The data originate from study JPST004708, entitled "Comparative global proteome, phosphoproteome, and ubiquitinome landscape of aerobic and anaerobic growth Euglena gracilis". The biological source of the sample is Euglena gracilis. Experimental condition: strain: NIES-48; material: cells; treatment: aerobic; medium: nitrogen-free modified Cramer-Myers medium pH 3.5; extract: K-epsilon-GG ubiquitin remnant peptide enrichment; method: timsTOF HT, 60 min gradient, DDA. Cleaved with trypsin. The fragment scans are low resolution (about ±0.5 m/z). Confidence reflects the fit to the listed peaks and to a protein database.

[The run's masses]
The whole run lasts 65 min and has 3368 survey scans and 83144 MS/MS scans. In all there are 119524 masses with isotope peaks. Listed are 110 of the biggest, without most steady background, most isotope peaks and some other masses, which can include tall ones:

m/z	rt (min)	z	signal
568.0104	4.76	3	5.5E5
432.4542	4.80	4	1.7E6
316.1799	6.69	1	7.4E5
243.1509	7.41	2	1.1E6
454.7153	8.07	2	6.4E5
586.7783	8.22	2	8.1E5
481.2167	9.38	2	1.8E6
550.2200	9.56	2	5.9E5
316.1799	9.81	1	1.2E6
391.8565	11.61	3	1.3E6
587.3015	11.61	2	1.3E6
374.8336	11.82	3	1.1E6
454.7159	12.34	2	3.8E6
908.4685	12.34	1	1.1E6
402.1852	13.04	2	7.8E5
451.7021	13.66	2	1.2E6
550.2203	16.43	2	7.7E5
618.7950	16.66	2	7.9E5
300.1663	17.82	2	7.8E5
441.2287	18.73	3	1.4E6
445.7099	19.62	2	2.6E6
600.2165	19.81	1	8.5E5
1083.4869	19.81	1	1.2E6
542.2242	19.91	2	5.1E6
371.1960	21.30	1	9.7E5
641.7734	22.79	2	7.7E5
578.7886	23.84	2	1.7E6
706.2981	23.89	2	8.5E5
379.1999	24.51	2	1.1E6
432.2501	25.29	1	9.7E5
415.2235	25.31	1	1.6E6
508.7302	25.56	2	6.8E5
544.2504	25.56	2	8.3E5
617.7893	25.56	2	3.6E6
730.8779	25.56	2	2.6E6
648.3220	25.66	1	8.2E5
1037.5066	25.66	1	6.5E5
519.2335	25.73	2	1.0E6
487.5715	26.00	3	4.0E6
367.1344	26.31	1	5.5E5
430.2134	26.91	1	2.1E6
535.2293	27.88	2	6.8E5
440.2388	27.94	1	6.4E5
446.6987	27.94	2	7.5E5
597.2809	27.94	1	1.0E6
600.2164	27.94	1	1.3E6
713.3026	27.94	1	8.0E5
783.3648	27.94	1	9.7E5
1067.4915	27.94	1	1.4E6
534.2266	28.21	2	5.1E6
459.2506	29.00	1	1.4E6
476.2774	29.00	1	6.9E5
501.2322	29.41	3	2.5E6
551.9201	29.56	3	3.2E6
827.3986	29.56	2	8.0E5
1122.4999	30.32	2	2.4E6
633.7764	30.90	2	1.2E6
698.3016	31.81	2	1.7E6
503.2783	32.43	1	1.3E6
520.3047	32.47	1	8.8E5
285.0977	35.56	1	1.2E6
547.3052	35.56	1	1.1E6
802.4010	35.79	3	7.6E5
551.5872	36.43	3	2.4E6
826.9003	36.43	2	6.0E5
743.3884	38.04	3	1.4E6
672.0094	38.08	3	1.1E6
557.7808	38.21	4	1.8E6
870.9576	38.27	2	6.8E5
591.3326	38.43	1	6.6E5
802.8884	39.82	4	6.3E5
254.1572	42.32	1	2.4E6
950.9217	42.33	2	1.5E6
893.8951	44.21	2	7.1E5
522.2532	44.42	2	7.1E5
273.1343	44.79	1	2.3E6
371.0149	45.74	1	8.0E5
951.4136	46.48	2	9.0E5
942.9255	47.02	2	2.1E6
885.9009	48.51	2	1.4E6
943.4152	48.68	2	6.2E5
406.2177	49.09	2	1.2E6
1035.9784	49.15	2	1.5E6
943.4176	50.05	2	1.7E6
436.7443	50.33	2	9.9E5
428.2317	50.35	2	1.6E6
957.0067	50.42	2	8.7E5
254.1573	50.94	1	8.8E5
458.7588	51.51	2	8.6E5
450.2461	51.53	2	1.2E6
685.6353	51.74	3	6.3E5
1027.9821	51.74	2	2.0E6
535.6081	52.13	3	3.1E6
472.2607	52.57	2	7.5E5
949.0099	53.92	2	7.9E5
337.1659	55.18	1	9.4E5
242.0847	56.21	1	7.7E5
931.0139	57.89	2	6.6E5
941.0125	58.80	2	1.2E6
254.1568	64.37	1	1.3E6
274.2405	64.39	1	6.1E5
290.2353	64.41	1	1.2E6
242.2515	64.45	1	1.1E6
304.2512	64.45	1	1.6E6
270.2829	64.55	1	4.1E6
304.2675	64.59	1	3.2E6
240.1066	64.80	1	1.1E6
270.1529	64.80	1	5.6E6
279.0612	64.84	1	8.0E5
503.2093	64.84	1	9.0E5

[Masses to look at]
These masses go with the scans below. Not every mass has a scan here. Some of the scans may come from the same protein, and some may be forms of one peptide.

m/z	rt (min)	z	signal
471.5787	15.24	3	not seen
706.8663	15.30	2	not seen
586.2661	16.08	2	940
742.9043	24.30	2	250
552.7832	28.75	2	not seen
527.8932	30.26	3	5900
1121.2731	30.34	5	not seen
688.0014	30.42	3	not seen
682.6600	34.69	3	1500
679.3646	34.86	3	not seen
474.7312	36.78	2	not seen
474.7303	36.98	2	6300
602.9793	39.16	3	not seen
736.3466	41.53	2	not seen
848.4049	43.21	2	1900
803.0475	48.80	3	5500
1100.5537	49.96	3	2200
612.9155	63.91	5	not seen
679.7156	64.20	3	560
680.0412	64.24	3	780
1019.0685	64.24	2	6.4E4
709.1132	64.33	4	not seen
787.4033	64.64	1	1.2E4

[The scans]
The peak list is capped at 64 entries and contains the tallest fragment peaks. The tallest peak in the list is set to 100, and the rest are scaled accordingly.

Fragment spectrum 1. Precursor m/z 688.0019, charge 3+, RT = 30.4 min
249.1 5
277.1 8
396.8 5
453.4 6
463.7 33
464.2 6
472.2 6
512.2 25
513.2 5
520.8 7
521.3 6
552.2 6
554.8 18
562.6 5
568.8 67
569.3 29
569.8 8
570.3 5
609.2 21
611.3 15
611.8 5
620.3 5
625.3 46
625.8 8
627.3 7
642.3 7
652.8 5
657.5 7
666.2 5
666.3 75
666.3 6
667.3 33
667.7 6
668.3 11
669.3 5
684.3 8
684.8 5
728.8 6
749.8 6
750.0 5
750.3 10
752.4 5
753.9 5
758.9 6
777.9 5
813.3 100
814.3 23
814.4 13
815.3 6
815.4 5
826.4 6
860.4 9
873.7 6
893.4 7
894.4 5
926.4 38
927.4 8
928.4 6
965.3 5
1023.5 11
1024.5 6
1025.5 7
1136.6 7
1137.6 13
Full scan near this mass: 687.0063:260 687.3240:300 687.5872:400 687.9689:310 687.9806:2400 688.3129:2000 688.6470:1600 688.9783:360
Peak annotations:
609.2: y5
666.3: y6
813.3: y7
926.4: y8
463.7: y8^2
893.4: y16^2
277.1: b2
1023.5: b9
512.2: b9^2
1136.6: b10
568.8: b10^2
625.3: b11^2
249.1: a2
611.3: a5
814.3: y7 M+1
927.4: y8 M+1
1024.5: b9 M+1
Matches:
1) YLM[Oxidation]KSPTGEIIFGGETM[Oxidation]R: 90%

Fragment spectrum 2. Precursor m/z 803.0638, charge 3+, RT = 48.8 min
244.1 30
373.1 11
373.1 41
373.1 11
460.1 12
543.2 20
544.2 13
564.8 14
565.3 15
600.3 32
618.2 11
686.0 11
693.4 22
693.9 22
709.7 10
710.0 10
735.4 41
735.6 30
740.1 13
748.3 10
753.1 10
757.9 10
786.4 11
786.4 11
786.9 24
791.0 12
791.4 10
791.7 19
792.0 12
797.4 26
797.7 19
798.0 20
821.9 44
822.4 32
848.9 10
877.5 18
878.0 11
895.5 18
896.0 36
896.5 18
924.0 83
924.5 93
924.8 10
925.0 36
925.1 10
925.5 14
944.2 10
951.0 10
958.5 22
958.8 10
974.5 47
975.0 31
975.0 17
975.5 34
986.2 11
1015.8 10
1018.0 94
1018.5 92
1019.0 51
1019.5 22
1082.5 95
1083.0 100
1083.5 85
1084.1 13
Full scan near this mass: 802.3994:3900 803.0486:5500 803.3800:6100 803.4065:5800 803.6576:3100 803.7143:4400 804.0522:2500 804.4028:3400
Peak annotations:
565.3: y11^2
600.3: y12^2
693.9: y13^2
786.9: y14^2
821.9: y15^2
895.5: y16^2
924.5: y17^2
974.5: y18^2
1018.0: y19^2
1083.0: y20^2
244.1: b2
373.1: b3
460.1: b4
618.2: b6
543.2: b5-18
748.3: b7-17
797.4: precursor-18^3
Matches:
1) DQESTGFAWWAGNARLINVSGK: 99%

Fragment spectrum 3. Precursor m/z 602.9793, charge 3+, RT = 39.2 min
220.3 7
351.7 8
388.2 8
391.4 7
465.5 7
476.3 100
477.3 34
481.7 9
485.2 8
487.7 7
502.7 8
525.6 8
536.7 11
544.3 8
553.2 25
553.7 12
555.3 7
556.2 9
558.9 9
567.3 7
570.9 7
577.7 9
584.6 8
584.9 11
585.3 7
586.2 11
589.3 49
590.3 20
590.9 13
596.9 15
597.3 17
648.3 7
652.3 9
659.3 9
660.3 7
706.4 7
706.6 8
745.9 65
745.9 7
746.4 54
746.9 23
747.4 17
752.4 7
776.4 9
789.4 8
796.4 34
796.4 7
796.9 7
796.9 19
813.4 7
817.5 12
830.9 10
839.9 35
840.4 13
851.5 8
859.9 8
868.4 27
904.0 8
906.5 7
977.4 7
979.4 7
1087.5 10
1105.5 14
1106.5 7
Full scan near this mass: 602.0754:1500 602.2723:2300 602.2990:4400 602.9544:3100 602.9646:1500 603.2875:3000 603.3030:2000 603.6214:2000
Peak annotations:
476.3: y4
589.3: y5
351.7: y6^2
817.5: y7
745.9: y13^2
796.4: y14^2
839.9: y15^2
868.4: y16^2
659.3: b7
1105.5: b11
553.2: b11^2
830.9: y15-18^2
485.2: b6-18
1087.5: b11-18
544.3: b11-18^2
597.3: precursor-18^3
477.3: y4 M+1
590.3: y5 M+1
1106.5: b11 M+1
Matches:
1) AGSTGERPFSDIITSIR: 99%

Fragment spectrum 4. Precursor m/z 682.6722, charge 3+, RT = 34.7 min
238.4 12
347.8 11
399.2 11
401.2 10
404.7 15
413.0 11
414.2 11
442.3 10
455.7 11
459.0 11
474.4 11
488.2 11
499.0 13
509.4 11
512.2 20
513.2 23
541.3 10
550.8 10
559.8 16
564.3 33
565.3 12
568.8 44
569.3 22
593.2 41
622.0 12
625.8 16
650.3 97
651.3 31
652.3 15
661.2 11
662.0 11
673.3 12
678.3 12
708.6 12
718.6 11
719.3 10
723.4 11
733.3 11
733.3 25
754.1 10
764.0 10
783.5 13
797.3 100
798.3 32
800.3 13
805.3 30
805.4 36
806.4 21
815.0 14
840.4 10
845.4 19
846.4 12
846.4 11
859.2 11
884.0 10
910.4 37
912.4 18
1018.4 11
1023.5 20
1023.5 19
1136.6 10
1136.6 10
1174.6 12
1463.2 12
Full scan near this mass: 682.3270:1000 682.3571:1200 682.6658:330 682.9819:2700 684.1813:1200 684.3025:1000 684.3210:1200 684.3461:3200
Relative to scan 1, the neutral mass is about 15.99 Da lighter. Shared peaks include scan 1's b10, b10^2 and b11^2. Shifted by that mass, divided by the ion's charge: scan 1's y5 to 593.2, y6 to 650.3, y7 to 797.3, y8 to 910.4, y8^2 to 455.7.
Peak annotations:
593.2: y5
650.3: y6
797.3: y7
399.2: y7^2
910.4: y8
455.7: y8^2
1136.6: b10
568.8: b10^2
625.8: b11^2
719.3: b6-17
559.8: b10-18^2
512.2: y9^2 or b9^2
1023.5: y9 or b9
651.3: y6 M+1
798.3: y7 M+1
Matches:
1) YLM[Oxidation]KSPTGEIIFGGETMR: 90%

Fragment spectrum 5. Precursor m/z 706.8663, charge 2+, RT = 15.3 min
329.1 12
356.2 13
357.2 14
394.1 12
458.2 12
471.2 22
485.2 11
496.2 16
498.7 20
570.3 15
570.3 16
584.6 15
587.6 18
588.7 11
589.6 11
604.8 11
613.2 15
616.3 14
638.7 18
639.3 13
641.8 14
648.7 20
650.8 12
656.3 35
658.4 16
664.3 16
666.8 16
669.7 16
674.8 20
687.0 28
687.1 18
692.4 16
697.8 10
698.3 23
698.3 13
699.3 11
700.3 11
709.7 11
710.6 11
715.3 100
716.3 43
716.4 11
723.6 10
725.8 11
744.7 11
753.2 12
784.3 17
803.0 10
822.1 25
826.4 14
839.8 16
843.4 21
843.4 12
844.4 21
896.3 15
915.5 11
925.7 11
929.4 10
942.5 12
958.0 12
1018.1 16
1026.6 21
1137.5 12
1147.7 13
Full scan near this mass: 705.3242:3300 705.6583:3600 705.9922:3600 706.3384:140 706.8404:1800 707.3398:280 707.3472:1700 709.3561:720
Peak annotations:
715.3: y5
843.4: y6
942.5: y7
356.2: b3
471.2: b4
570.3: b5
826.4: y6-17
697.8: precursor-18^2
716.3: y5 M+1
Matches:
1) LKNDVQPWQER: 98%

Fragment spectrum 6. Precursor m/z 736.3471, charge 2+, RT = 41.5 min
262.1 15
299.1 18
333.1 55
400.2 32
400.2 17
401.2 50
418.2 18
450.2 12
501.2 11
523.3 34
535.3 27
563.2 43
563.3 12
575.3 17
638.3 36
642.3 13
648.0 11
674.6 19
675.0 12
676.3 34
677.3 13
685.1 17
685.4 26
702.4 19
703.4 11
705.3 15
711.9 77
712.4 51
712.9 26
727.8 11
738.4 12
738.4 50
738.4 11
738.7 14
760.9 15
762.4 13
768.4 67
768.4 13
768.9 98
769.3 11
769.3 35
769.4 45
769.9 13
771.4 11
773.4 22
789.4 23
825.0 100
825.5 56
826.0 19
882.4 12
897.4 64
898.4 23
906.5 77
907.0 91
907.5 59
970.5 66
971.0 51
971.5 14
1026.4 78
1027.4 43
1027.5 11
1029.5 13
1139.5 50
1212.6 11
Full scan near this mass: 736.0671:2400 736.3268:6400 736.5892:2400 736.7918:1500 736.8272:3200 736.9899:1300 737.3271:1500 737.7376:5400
Peak annotations:
523.3: y4
638.3: y5
769.4: y6
897.4: y7
1026.4: y8
1139.5: y9
262.1: b2
333.1: b3
575.3: b5
685.4: b6-18
418.2: a4
898.4: y7 M+1
1027.4: y8 M+1
Matches:
1) FNALEQMDQFTK: 99%

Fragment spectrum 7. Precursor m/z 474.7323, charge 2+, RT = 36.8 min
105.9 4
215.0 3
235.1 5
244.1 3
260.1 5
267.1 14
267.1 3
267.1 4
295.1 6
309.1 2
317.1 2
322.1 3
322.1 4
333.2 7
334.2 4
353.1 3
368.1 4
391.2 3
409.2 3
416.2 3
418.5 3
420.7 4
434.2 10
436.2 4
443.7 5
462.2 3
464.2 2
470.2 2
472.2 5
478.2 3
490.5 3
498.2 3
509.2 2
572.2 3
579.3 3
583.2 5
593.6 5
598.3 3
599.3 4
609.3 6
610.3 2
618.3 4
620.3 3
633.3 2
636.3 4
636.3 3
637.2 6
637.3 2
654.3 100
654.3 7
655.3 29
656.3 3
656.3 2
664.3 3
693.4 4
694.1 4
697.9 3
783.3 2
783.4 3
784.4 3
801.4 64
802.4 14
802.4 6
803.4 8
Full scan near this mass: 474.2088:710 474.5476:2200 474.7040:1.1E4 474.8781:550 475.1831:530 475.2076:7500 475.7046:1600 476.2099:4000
Peak annotations:
333.2: y2
434.2: y3
654.3: y5
801.4: y6
295.1: b2
802.4: b6
416.2: y3-18
579.3: y4-18
636.3: y5-18
637.2: y5-17
783.4: y6-18
598.3: b5-18
267.1: a2
Matches:
1) FFGYTWK: 99%

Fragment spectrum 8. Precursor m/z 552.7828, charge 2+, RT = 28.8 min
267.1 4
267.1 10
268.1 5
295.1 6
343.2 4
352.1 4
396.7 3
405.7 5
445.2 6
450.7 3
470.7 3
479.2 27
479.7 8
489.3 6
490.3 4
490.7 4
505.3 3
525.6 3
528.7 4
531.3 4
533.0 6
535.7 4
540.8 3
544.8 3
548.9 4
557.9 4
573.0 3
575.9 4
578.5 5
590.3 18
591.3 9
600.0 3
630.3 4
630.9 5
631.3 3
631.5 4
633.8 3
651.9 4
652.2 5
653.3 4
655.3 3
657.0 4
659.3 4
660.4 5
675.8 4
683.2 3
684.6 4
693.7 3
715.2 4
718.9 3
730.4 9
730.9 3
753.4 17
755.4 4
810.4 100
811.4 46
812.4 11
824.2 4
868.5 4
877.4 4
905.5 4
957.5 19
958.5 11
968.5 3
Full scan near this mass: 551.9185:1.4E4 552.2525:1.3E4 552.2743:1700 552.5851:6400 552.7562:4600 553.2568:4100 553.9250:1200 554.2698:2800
Relative to scan 7, the neutral mass is about 156.10 Da heavier. Recurring here: that scan's b2. Moved by the same mass: that scan's y2 to 489.3 (y3 here), y3 to 590.3 (y4 here), y5 to 810.4 (y6 here), y6 to 957.5 (y7 here).
Peak annotations:
489.3: y3
590.3: y4
753.4: y5
810.4: y6
957.5: y7
479.2: y7^2
295.1: b2
352.1: b3
267.1: a2
591.3: y4 M+1
811.4: y6 M+1
958.5: y7 M+1
Matches:
1) FFGYTWKR: 90%

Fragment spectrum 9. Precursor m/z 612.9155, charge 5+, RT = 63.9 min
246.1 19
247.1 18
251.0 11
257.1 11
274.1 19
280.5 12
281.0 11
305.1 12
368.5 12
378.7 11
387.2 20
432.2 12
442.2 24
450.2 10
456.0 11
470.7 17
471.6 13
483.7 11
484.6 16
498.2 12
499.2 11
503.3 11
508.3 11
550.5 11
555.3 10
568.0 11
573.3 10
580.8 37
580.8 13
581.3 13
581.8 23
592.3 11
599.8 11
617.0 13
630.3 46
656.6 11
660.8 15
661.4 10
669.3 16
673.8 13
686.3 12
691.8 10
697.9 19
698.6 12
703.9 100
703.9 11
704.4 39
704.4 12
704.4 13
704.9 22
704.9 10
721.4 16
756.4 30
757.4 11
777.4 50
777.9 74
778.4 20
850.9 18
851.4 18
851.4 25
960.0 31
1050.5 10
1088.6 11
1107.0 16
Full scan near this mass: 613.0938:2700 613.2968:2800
Peak annotations:
246.1: y2
580.8: y10^2
630.3: y11^2
703.9: y12^2
777.9: y13^2
850.9: y14^2
960.0: y16^2
274.1: b2
387.2: b3
442.2: y4-17
Matches:
1) SWLATSHFVLAFFFFVGHLWHAGRAR: 90%

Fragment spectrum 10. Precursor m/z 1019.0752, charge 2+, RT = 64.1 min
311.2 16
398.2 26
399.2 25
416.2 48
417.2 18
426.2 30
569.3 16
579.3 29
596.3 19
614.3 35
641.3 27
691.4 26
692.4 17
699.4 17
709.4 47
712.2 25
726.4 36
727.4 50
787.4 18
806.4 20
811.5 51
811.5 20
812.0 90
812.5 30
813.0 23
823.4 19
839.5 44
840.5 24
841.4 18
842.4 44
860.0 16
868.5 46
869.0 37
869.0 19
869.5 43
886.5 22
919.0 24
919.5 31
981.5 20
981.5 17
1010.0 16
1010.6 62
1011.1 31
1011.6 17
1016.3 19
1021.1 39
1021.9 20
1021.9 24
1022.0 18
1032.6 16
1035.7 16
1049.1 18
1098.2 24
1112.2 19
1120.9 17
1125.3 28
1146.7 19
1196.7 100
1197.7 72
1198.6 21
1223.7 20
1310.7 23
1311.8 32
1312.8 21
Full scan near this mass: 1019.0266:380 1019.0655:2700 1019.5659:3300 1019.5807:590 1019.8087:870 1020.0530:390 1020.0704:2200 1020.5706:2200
Peak annotations:
579.3: y5
726.4: y6
839.5: y7
1196.7: y10
1310.7: y11
812.0: y14^2
868.5: y15^2
919.5: y16^2
416.2: b4
614.3: b6
727.4: b7
841.4: b8
1311.8: b12
398.2: b4-18
596.3: b6-18
709.4: b7-18
823.4: b8-18
699.4: a7
1010.0: precursor-18^2
1011.1: precursor-17^2
417.2: b4 M+1
840.5: y7 M+1
1197.7: y10 M+1
1312.8: b12 M+1
Matches:
1) SITNPTLNPFIIFGYLVK: 99%

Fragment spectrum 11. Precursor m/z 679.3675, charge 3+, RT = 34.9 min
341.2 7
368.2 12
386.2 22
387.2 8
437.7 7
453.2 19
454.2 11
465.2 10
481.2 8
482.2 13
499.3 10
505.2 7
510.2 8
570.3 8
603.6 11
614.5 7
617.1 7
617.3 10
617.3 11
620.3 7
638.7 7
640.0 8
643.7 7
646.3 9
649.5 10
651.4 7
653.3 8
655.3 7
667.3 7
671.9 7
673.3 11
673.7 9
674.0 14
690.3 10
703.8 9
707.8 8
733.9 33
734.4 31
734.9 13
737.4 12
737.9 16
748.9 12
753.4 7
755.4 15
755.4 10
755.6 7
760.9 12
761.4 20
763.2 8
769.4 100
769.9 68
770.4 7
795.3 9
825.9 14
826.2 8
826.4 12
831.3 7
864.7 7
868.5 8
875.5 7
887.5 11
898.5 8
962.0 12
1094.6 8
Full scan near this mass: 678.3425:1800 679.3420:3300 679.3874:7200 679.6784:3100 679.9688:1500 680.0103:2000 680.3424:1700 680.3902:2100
Peak annotations:
755.4: y6
868.5: y7
690.3: y13^2
769.4: y15^2
825.9: y16^2
962.0: y19^2
386.2: b4
499.3: b5
737.4: y6-18
368.2: b4-18
481.2: b5-18
482.2: b5-17
1094.6: b12-17
733.9: y14^2 or b16^2
673.7: precursor-18^3
387.2: b4 M+1
Matches:
1) LGTNIASAQGPTGLGKYLM[Oxidation]K: 90%

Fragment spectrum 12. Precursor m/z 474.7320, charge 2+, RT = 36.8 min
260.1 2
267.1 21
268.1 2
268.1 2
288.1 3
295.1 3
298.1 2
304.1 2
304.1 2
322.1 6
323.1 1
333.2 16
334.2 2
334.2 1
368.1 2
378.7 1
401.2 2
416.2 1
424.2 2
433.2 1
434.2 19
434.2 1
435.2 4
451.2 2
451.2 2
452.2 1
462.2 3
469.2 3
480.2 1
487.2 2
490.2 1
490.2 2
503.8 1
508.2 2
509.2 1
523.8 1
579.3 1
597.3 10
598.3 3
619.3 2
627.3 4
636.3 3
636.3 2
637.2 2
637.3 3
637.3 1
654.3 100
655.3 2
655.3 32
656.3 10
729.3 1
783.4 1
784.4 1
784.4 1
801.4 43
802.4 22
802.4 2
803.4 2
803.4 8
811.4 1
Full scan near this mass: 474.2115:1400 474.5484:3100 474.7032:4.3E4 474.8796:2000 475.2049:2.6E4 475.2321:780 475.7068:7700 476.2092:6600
Same precursor as scan 7 and at about the same time. The peaks in common include that scan's b2, b6, y2, y3, y5 and y6.
Peak annotations:
333.2: y2
434.2: y3
597.3: y4
654.3: y5
801.4: y6
295.1: b2
802.4: b6
636.3: y5-18
637.3: y5-17
267.1: a2
487.2: a4
655.3: y5 M+1
Matches:
1) FFGYTWK: 99%

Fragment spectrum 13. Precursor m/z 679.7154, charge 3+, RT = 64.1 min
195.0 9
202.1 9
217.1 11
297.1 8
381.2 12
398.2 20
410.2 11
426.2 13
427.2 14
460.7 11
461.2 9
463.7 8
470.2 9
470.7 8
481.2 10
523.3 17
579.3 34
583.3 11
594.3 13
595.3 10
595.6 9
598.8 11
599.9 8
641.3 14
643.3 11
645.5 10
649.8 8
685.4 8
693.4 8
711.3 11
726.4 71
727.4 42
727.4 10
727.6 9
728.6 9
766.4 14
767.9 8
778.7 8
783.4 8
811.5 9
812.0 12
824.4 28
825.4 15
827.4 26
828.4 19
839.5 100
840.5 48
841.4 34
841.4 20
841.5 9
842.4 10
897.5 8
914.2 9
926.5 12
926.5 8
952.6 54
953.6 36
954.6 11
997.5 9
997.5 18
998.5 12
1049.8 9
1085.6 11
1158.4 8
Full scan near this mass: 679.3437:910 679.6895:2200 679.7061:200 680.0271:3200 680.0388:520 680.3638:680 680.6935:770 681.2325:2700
Same neutral mass as scan 10, at another charge and at about the same time. Recurring here: that scan's y5, y6, y7 and y14^2.
Peak annotations:
579.3: y5
726.4: y6
839.5: y7
952.6: y8
598.8: y10^2
812.0: y14^2
470.2: b9^2
1085.6: b10
398.2: b4-18
824.4: b8-17
460.7: b9-18^2
825.4: b8-17 M+1
840.5: y7 M+1
953.6: y8 M+1
Matches:
1) SITNPTLNPFIIFGYLVK: 90%

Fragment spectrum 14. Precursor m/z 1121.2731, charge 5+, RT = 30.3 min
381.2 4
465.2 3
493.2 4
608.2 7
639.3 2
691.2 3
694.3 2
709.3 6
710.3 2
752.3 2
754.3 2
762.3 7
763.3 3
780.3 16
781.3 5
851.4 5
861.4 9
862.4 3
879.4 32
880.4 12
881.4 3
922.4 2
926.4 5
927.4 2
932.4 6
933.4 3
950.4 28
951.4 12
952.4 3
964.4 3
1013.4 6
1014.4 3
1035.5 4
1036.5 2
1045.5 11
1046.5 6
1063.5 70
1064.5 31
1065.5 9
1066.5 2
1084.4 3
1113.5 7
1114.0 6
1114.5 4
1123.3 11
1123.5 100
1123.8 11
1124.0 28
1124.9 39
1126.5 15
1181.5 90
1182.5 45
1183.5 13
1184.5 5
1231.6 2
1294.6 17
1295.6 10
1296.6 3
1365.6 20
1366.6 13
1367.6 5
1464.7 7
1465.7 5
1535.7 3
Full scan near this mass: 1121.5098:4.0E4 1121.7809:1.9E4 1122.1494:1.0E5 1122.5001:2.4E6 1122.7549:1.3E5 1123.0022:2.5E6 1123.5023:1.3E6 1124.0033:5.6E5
Peak annotations: none made
Matches: unassigned

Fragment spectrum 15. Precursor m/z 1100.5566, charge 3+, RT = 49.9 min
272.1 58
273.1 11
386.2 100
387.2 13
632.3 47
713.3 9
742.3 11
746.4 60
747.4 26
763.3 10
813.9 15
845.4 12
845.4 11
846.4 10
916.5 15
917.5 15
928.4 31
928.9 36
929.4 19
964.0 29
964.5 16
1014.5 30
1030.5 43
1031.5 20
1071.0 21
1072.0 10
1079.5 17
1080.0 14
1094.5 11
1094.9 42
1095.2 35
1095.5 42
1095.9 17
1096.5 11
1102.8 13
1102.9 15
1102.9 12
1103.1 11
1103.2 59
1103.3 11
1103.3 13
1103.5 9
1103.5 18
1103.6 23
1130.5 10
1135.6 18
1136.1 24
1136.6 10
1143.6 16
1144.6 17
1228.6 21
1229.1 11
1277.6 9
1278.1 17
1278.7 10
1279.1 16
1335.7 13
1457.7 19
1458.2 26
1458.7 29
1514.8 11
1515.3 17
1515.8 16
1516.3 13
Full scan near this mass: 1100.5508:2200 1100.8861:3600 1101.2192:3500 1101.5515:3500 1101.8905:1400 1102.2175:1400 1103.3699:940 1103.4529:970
Peak annotations:
386.2: y3
632.3: y5
746.4: y6
845.4: y7
916.5: y8
1030.5: y9
1143.6: y10
1080.0: y21^2
928.9: b19^2
964.0: b20^2
1014.5: b21^2
1136.1: b23^2
1228.6: b25^2
1278.1: b26^2
1457.7: b29^2
272.1: y2 or b3
1514.8: y29^2 or b30^2
1094.9: precursor-18^3
387.2: y3 M+1
747.4: y6 M+1
1031.5: y9 M+1
Matches:
1) AAEYMTHAPLGSLNSVGGVATEINAVNFVNPR: 90%

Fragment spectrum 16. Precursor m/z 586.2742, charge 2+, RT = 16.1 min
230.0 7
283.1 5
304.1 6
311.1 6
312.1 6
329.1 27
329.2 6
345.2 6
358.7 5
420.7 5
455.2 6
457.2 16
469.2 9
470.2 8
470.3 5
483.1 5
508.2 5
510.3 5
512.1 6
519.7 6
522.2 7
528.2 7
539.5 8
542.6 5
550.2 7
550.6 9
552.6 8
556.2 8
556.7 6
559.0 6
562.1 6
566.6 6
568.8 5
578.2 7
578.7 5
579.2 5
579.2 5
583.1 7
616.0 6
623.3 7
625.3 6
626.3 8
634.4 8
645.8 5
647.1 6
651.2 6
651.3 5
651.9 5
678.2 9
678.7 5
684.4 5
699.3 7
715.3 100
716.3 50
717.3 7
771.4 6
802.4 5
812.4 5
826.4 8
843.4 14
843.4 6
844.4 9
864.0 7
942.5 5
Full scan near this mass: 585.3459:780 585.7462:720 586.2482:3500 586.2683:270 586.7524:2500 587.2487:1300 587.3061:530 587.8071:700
Compared with scan 5, the neutral mass is about 241.18 Da lighter. Shared peaks include that scan's y5, y6 and y7. Shifted by that mass: that scan's b4 to 230.0 (b2 here), b5 to 329.1 (b3 here).
Peak annotations:
304.1: y2
715.3: y5
843.4: y6
942.5: y7
230.0: b2
329.1: b3
457.2: b4
826.4: y6-17
311.1: b3-18
312.1: b3-17
716.3: y5 M+1
Matches:
1) NDVQPWQER: 98%

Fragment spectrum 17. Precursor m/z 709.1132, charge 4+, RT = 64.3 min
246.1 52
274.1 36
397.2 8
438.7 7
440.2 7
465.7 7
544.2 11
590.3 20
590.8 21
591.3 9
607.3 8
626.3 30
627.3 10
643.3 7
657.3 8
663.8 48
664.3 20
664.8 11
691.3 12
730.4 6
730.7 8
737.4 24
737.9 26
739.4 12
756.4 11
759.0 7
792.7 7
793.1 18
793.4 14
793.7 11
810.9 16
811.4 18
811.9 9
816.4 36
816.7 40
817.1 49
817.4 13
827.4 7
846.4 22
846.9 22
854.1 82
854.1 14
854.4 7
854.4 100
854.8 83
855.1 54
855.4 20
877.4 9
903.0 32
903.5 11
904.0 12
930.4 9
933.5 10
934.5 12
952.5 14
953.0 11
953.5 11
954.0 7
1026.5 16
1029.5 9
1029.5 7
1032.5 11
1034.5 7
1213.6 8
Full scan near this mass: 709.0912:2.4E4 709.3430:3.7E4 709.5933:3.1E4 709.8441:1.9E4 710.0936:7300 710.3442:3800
Against scan 9, this peptide measures about 227.12 Da lighter. The peaks in common include scan 9's b2. Moved by the same mass, divided by the ion's charge: that scan's y12^2 to 590.3 (y10^2 here), y14^2 to 737.9 (y12^2 here), y16^2 to 846.4 (y14^2 here).
Peak annotations:
626.3: y5
739.4: y6
438.7: y7^2
933.5: y8
1032.5: y9
590.3: y10^2
663.8: y11^2
737.9: y12^2
811.4: y13^2
846.4: y14^2
903.0: y15^2
952.5: y16^2
1026.5: y17^2
730.4: y18^3
816.7: y21^3
854.4: y22^3
274.1: b2
930.4: b8
465.7: b8^2
1029.5: b9
1213.6: b11
607.3: b11^2
246.1: a2
793.1: y20^3 or b20-18^3
627.3: y5 M+1
Matches:
1) SWLATSHFVLAFFFFVGHLWHAGR: 99%

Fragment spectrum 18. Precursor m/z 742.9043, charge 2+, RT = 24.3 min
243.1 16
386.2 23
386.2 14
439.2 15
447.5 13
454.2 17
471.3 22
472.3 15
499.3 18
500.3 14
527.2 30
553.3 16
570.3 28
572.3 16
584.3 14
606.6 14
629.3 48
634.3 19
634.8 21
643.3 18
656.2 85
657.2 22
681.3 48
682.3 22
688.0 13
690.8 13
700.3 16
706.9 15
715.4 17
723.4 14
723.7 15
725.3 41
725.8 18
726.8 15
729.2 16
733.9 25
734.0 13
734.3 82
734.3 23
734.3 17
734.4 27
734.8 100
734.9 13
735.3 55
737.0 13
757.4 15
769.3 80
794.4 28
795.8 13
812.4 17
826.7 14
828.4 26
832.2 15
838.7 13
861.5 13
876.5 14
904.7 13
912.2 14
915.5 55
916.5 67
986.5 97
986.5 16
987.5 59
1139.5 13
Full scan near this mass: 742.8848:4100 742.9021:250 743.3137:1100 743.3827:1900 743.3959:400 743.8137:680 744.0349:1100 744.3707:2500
Peak annotations:
572.3: y6
629.3: y7
757.4: y8
828.4: y9
915.5: y10
986.5: y11
386.2: b4
499.3: b5
570.3: b6
553.3: b6-17
471.3: a5
734.3: precursor-18^2
734.8: precursor-17^2
Matches:
1) LGTNIASAQGPTGLGK: 90%

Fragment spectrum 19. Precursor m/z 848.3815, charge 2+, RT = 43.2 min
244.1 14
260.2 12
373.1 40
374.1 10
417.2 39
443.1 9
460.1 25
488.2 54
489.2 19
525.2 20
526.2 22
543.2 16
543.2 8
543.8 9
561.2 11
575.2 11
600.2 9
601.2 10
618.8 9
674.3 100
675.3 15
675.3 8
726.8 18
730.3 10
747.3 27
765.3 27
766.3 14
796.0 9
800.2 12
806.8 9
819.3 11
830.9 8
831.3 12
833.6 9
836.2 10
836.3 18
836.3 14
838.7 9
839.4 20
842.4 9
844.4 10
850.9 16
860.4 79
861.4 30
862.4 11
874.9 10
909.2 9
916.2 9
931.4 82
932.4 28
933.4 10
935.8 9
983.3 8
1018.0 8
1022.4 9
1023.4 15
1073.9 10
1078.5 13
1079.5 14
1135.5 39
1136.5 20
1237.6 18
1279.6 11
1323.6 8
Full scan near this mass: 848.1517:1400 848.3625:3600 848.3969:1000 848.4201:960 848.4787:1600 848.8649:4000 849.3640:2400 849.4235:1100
Against scan 2, this peptide measures about 711.42 Da lighter. Shared peaks include scan 2's b2, b3 and b4. Moved by the same mass, divided by the ion's charge: scan 2's y18^2 to 618.8 (y11^2 here).
Peak annotations:
417.2: y4
488.2: y5
674.3: y6
860.4: y7
931.4: y8
1078.5: y9
1135.5: y10
618.8: y11^2
1323.6: y12
726.8: y13^2
244.1: b2
373.1: b3
460.1: b4
561.2: b5
765.3: b7
836.3: b8
1022.4: b9
1279.6: b11
443.1: b4-17
543.2: b5-18
600.2: b6-18
601.2: b6-17
747.3: b7-18
819.3: b8-17
839.4: precursor-18^2
374.1: b3 M+1
489.2: y5 M+1
675.3: y6 M+1
766.3: b7 M+1
861.4: y7 M+1
932.4: y8 M+1
1136.5: y10 M+1
Matches:
1) DQESTGFAWWAGNAR: 99%

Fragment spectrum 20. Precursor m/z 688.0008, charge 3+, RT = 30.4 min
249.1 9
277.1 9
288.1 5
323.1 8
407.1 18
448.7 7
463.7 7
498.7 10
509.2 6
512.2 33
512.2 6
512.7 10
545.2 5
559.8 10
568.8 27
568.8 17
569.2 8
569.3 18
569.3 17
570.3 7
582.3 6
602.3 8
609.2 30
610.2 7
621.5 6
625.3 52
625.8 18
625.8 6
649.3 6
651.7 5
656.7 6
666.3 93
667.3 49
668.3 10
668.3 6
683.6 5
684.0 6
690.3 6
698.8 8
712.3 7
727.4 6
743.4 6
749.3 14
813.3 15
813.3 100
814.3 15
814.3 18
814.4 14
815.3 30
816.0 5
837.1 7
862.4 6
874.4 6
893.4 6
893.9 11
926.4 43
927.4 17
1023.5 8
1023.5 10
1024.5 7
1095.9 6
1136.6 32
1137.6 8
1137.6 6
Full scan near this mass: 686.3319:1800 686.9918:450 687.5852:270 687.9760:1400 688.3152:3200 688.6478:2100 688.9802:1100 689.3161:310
Same precursor as scan 1 and at about the same time. Shared peaks include scan 1's b10, b10^2, b11^2, y5, y6, y7, y8 and y8^2.
Peak annotations:
609.2: y5
666.3: y6
813.3: y7
926.4: y8
463.7: y8^2
712.3: y13^2
893.9: y16^2
277.1: b2
1023.5: b9
512.2: b9^2
1136.6: b10
568.8: b10^2
625.3: b11^2
698.8: b12^2
727.4: b13^2
649.3: y6-17
559.8: b10-18^2
249.1: a2
407.1: y7^2 or b3-17
610.2: y5 M+1
667.3: y6 M+1
814.3: y7 M+1
927.4: y8 M+1
1024.5: b9 M+1
1137.6: b10 M+1
Matches:
1) YLM[Oxidation]KSPTGEIIFGGETM[Oxidation]R: 90%

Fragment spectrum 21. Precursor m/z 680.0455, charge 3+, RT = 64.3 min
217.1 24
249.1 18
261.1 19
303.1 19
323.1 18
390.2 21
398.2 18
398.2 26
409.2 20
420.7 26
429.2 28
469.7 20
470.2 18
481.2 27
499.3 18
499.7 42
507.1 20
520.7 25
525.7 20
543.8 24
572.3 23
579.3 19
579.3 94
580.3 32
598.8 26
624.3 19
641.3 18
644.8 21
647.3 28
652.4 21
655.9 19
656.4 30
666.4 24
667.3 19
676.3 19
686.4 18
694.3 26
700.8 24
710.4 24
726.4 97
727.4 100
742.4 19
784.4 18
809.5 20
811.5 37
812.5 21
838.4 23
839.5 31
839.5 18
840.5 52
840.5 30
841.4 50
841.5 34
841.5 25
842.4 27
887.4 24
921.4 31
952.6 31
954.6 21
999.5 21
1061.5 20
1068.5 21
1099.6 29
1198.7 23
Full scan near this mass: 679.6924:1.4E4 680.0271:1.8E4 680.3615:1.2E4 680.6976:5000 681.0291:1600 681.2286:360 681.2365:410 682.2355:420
Peak annotations:
579.3: y5
726.4: y6
839.5: y7
952.6: y8
1099.6: y9
598.8: y10^2
655.9: y11^2
811.5: y14^2
727.4: b7
469.7: b9^2
543.8: b10^2
1198.7: b11
398.2: b4-18
710.4: b7-17
887.4: b16-18^2
580.3: y5 M+1
Matches:
1) SITNPTLNPFIIFGYLVK isolated at M+1: 80%
2) SITNPTLN[Deamidated]PFIIFGYLVK: 5%

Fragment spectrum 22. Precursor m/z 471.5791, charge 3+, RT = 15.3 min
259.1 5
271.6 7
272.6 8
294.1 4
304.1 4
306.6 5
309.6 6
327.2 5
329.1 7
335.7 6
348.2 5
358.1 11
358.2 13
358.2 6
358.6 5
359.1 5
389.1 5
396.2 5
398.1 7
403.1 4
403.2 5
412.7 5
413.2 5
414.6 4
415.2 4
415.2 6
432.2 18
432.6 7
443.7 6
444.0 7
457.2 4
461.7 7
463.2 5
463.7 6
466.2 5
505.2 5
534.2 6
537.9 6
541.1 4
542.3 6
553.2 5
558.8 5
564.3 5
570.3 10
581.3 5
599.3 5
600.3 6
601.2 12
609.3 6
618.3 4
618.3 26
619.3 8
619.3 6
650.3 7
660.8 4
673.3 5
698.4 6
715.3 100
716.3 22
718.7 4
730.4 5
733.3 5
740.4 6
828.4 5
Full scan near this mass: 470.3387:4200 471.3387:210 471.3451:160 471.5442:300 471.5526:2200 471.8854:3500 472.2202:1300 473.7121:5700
Against scan 16, this peptide measures about 241.18 Da heavier. Shared peaks include that scan's y2 and y5. Shifted by that mass: scan 16's b3 to 570.3 (b5 here).
Peak annotations:
304.1: y2
432.2: y3
618.3: y4
715.3: y5
358.2: y5^2
570.3: b5
601.2: y4-17
619.3: y4 M+1
716.3: y5 M+1
Matches:
1) LKNDVQPWQER: 99%

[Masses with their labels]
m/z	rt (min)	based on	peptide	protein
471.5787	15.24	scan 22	LKNDVQPWQER	psbC
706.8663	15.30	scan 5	LKNDVQPWQER	psbC
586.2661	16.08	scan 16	NDVQPWQER	psbC
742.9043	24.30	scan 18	LGTNIASAQGPTGLGK	psbC
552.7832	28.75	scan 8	FFGYTWKR	psbC
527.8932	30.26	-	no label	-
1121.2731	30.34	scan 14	no label	-
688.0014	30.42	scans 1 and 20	YLM[Oxidation]KSPTGEIIFGGETM[Oxidation]R	psbC
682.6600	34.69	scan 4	YLM[Oxidation]KSPTGEIIFGGETMR	psbC
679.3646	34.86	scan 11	LGTNIASAQGPTGLGKYLM[Oxidation]K	psbC
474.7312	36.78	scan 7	FFGYTWK	psbC
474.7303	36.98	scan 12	FFGYTWK	psbC
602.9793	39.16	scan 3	AGSTGERPFSDIITSIR	psbE
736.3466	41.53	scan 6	FNALEQMDQFTK	psbE
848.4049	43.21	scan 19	DQESTGFAWWAGNAR	psbC
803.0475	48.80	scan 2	DQESTGFAWWAGNARLINVSGK	psbC
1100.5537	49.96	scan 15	AAEYMTHAPLGSLNSVGGVATEINAVNFVNPR	psbC
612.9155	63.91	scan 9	SWLATSHFVLAFFFFVGHLWHAGRAR	psbC
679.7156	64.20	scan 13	SITNPTLNPFIIFGYLVK	psbC
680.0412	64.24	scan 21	SITNPTLNPFIIFGYLVK isolated at M+1 (modification uncertain)	psbC
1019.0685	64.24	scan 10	SITNPTLNPFIIFGYLVK	psbC
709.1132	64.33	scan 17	SWLATSHFVLAFFFFVGHLWHAGR	psbC
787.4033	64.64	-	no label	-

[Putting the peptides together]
- Scans 1, 2, 4, 5, 7, 8, 9, 10, 11, 12, 13, 15, 16, 17, 18, 19, 20, 21 and 22: 13 peptides of Photosystem II CP43 reaction center protein (psbC, P05700, Euglena gracilis). These scans cover residues 15-36, 134-141, 186-203, 312-345, 368-378 and 380-437 of its 461 residues.
- Scans 3 and 6: 2 peptides of Cytochrome b559 subunit alpha (psbE, P05333, Euglena gracilis). These scans cover residues 2-18 and 70-81 of its 81 residues.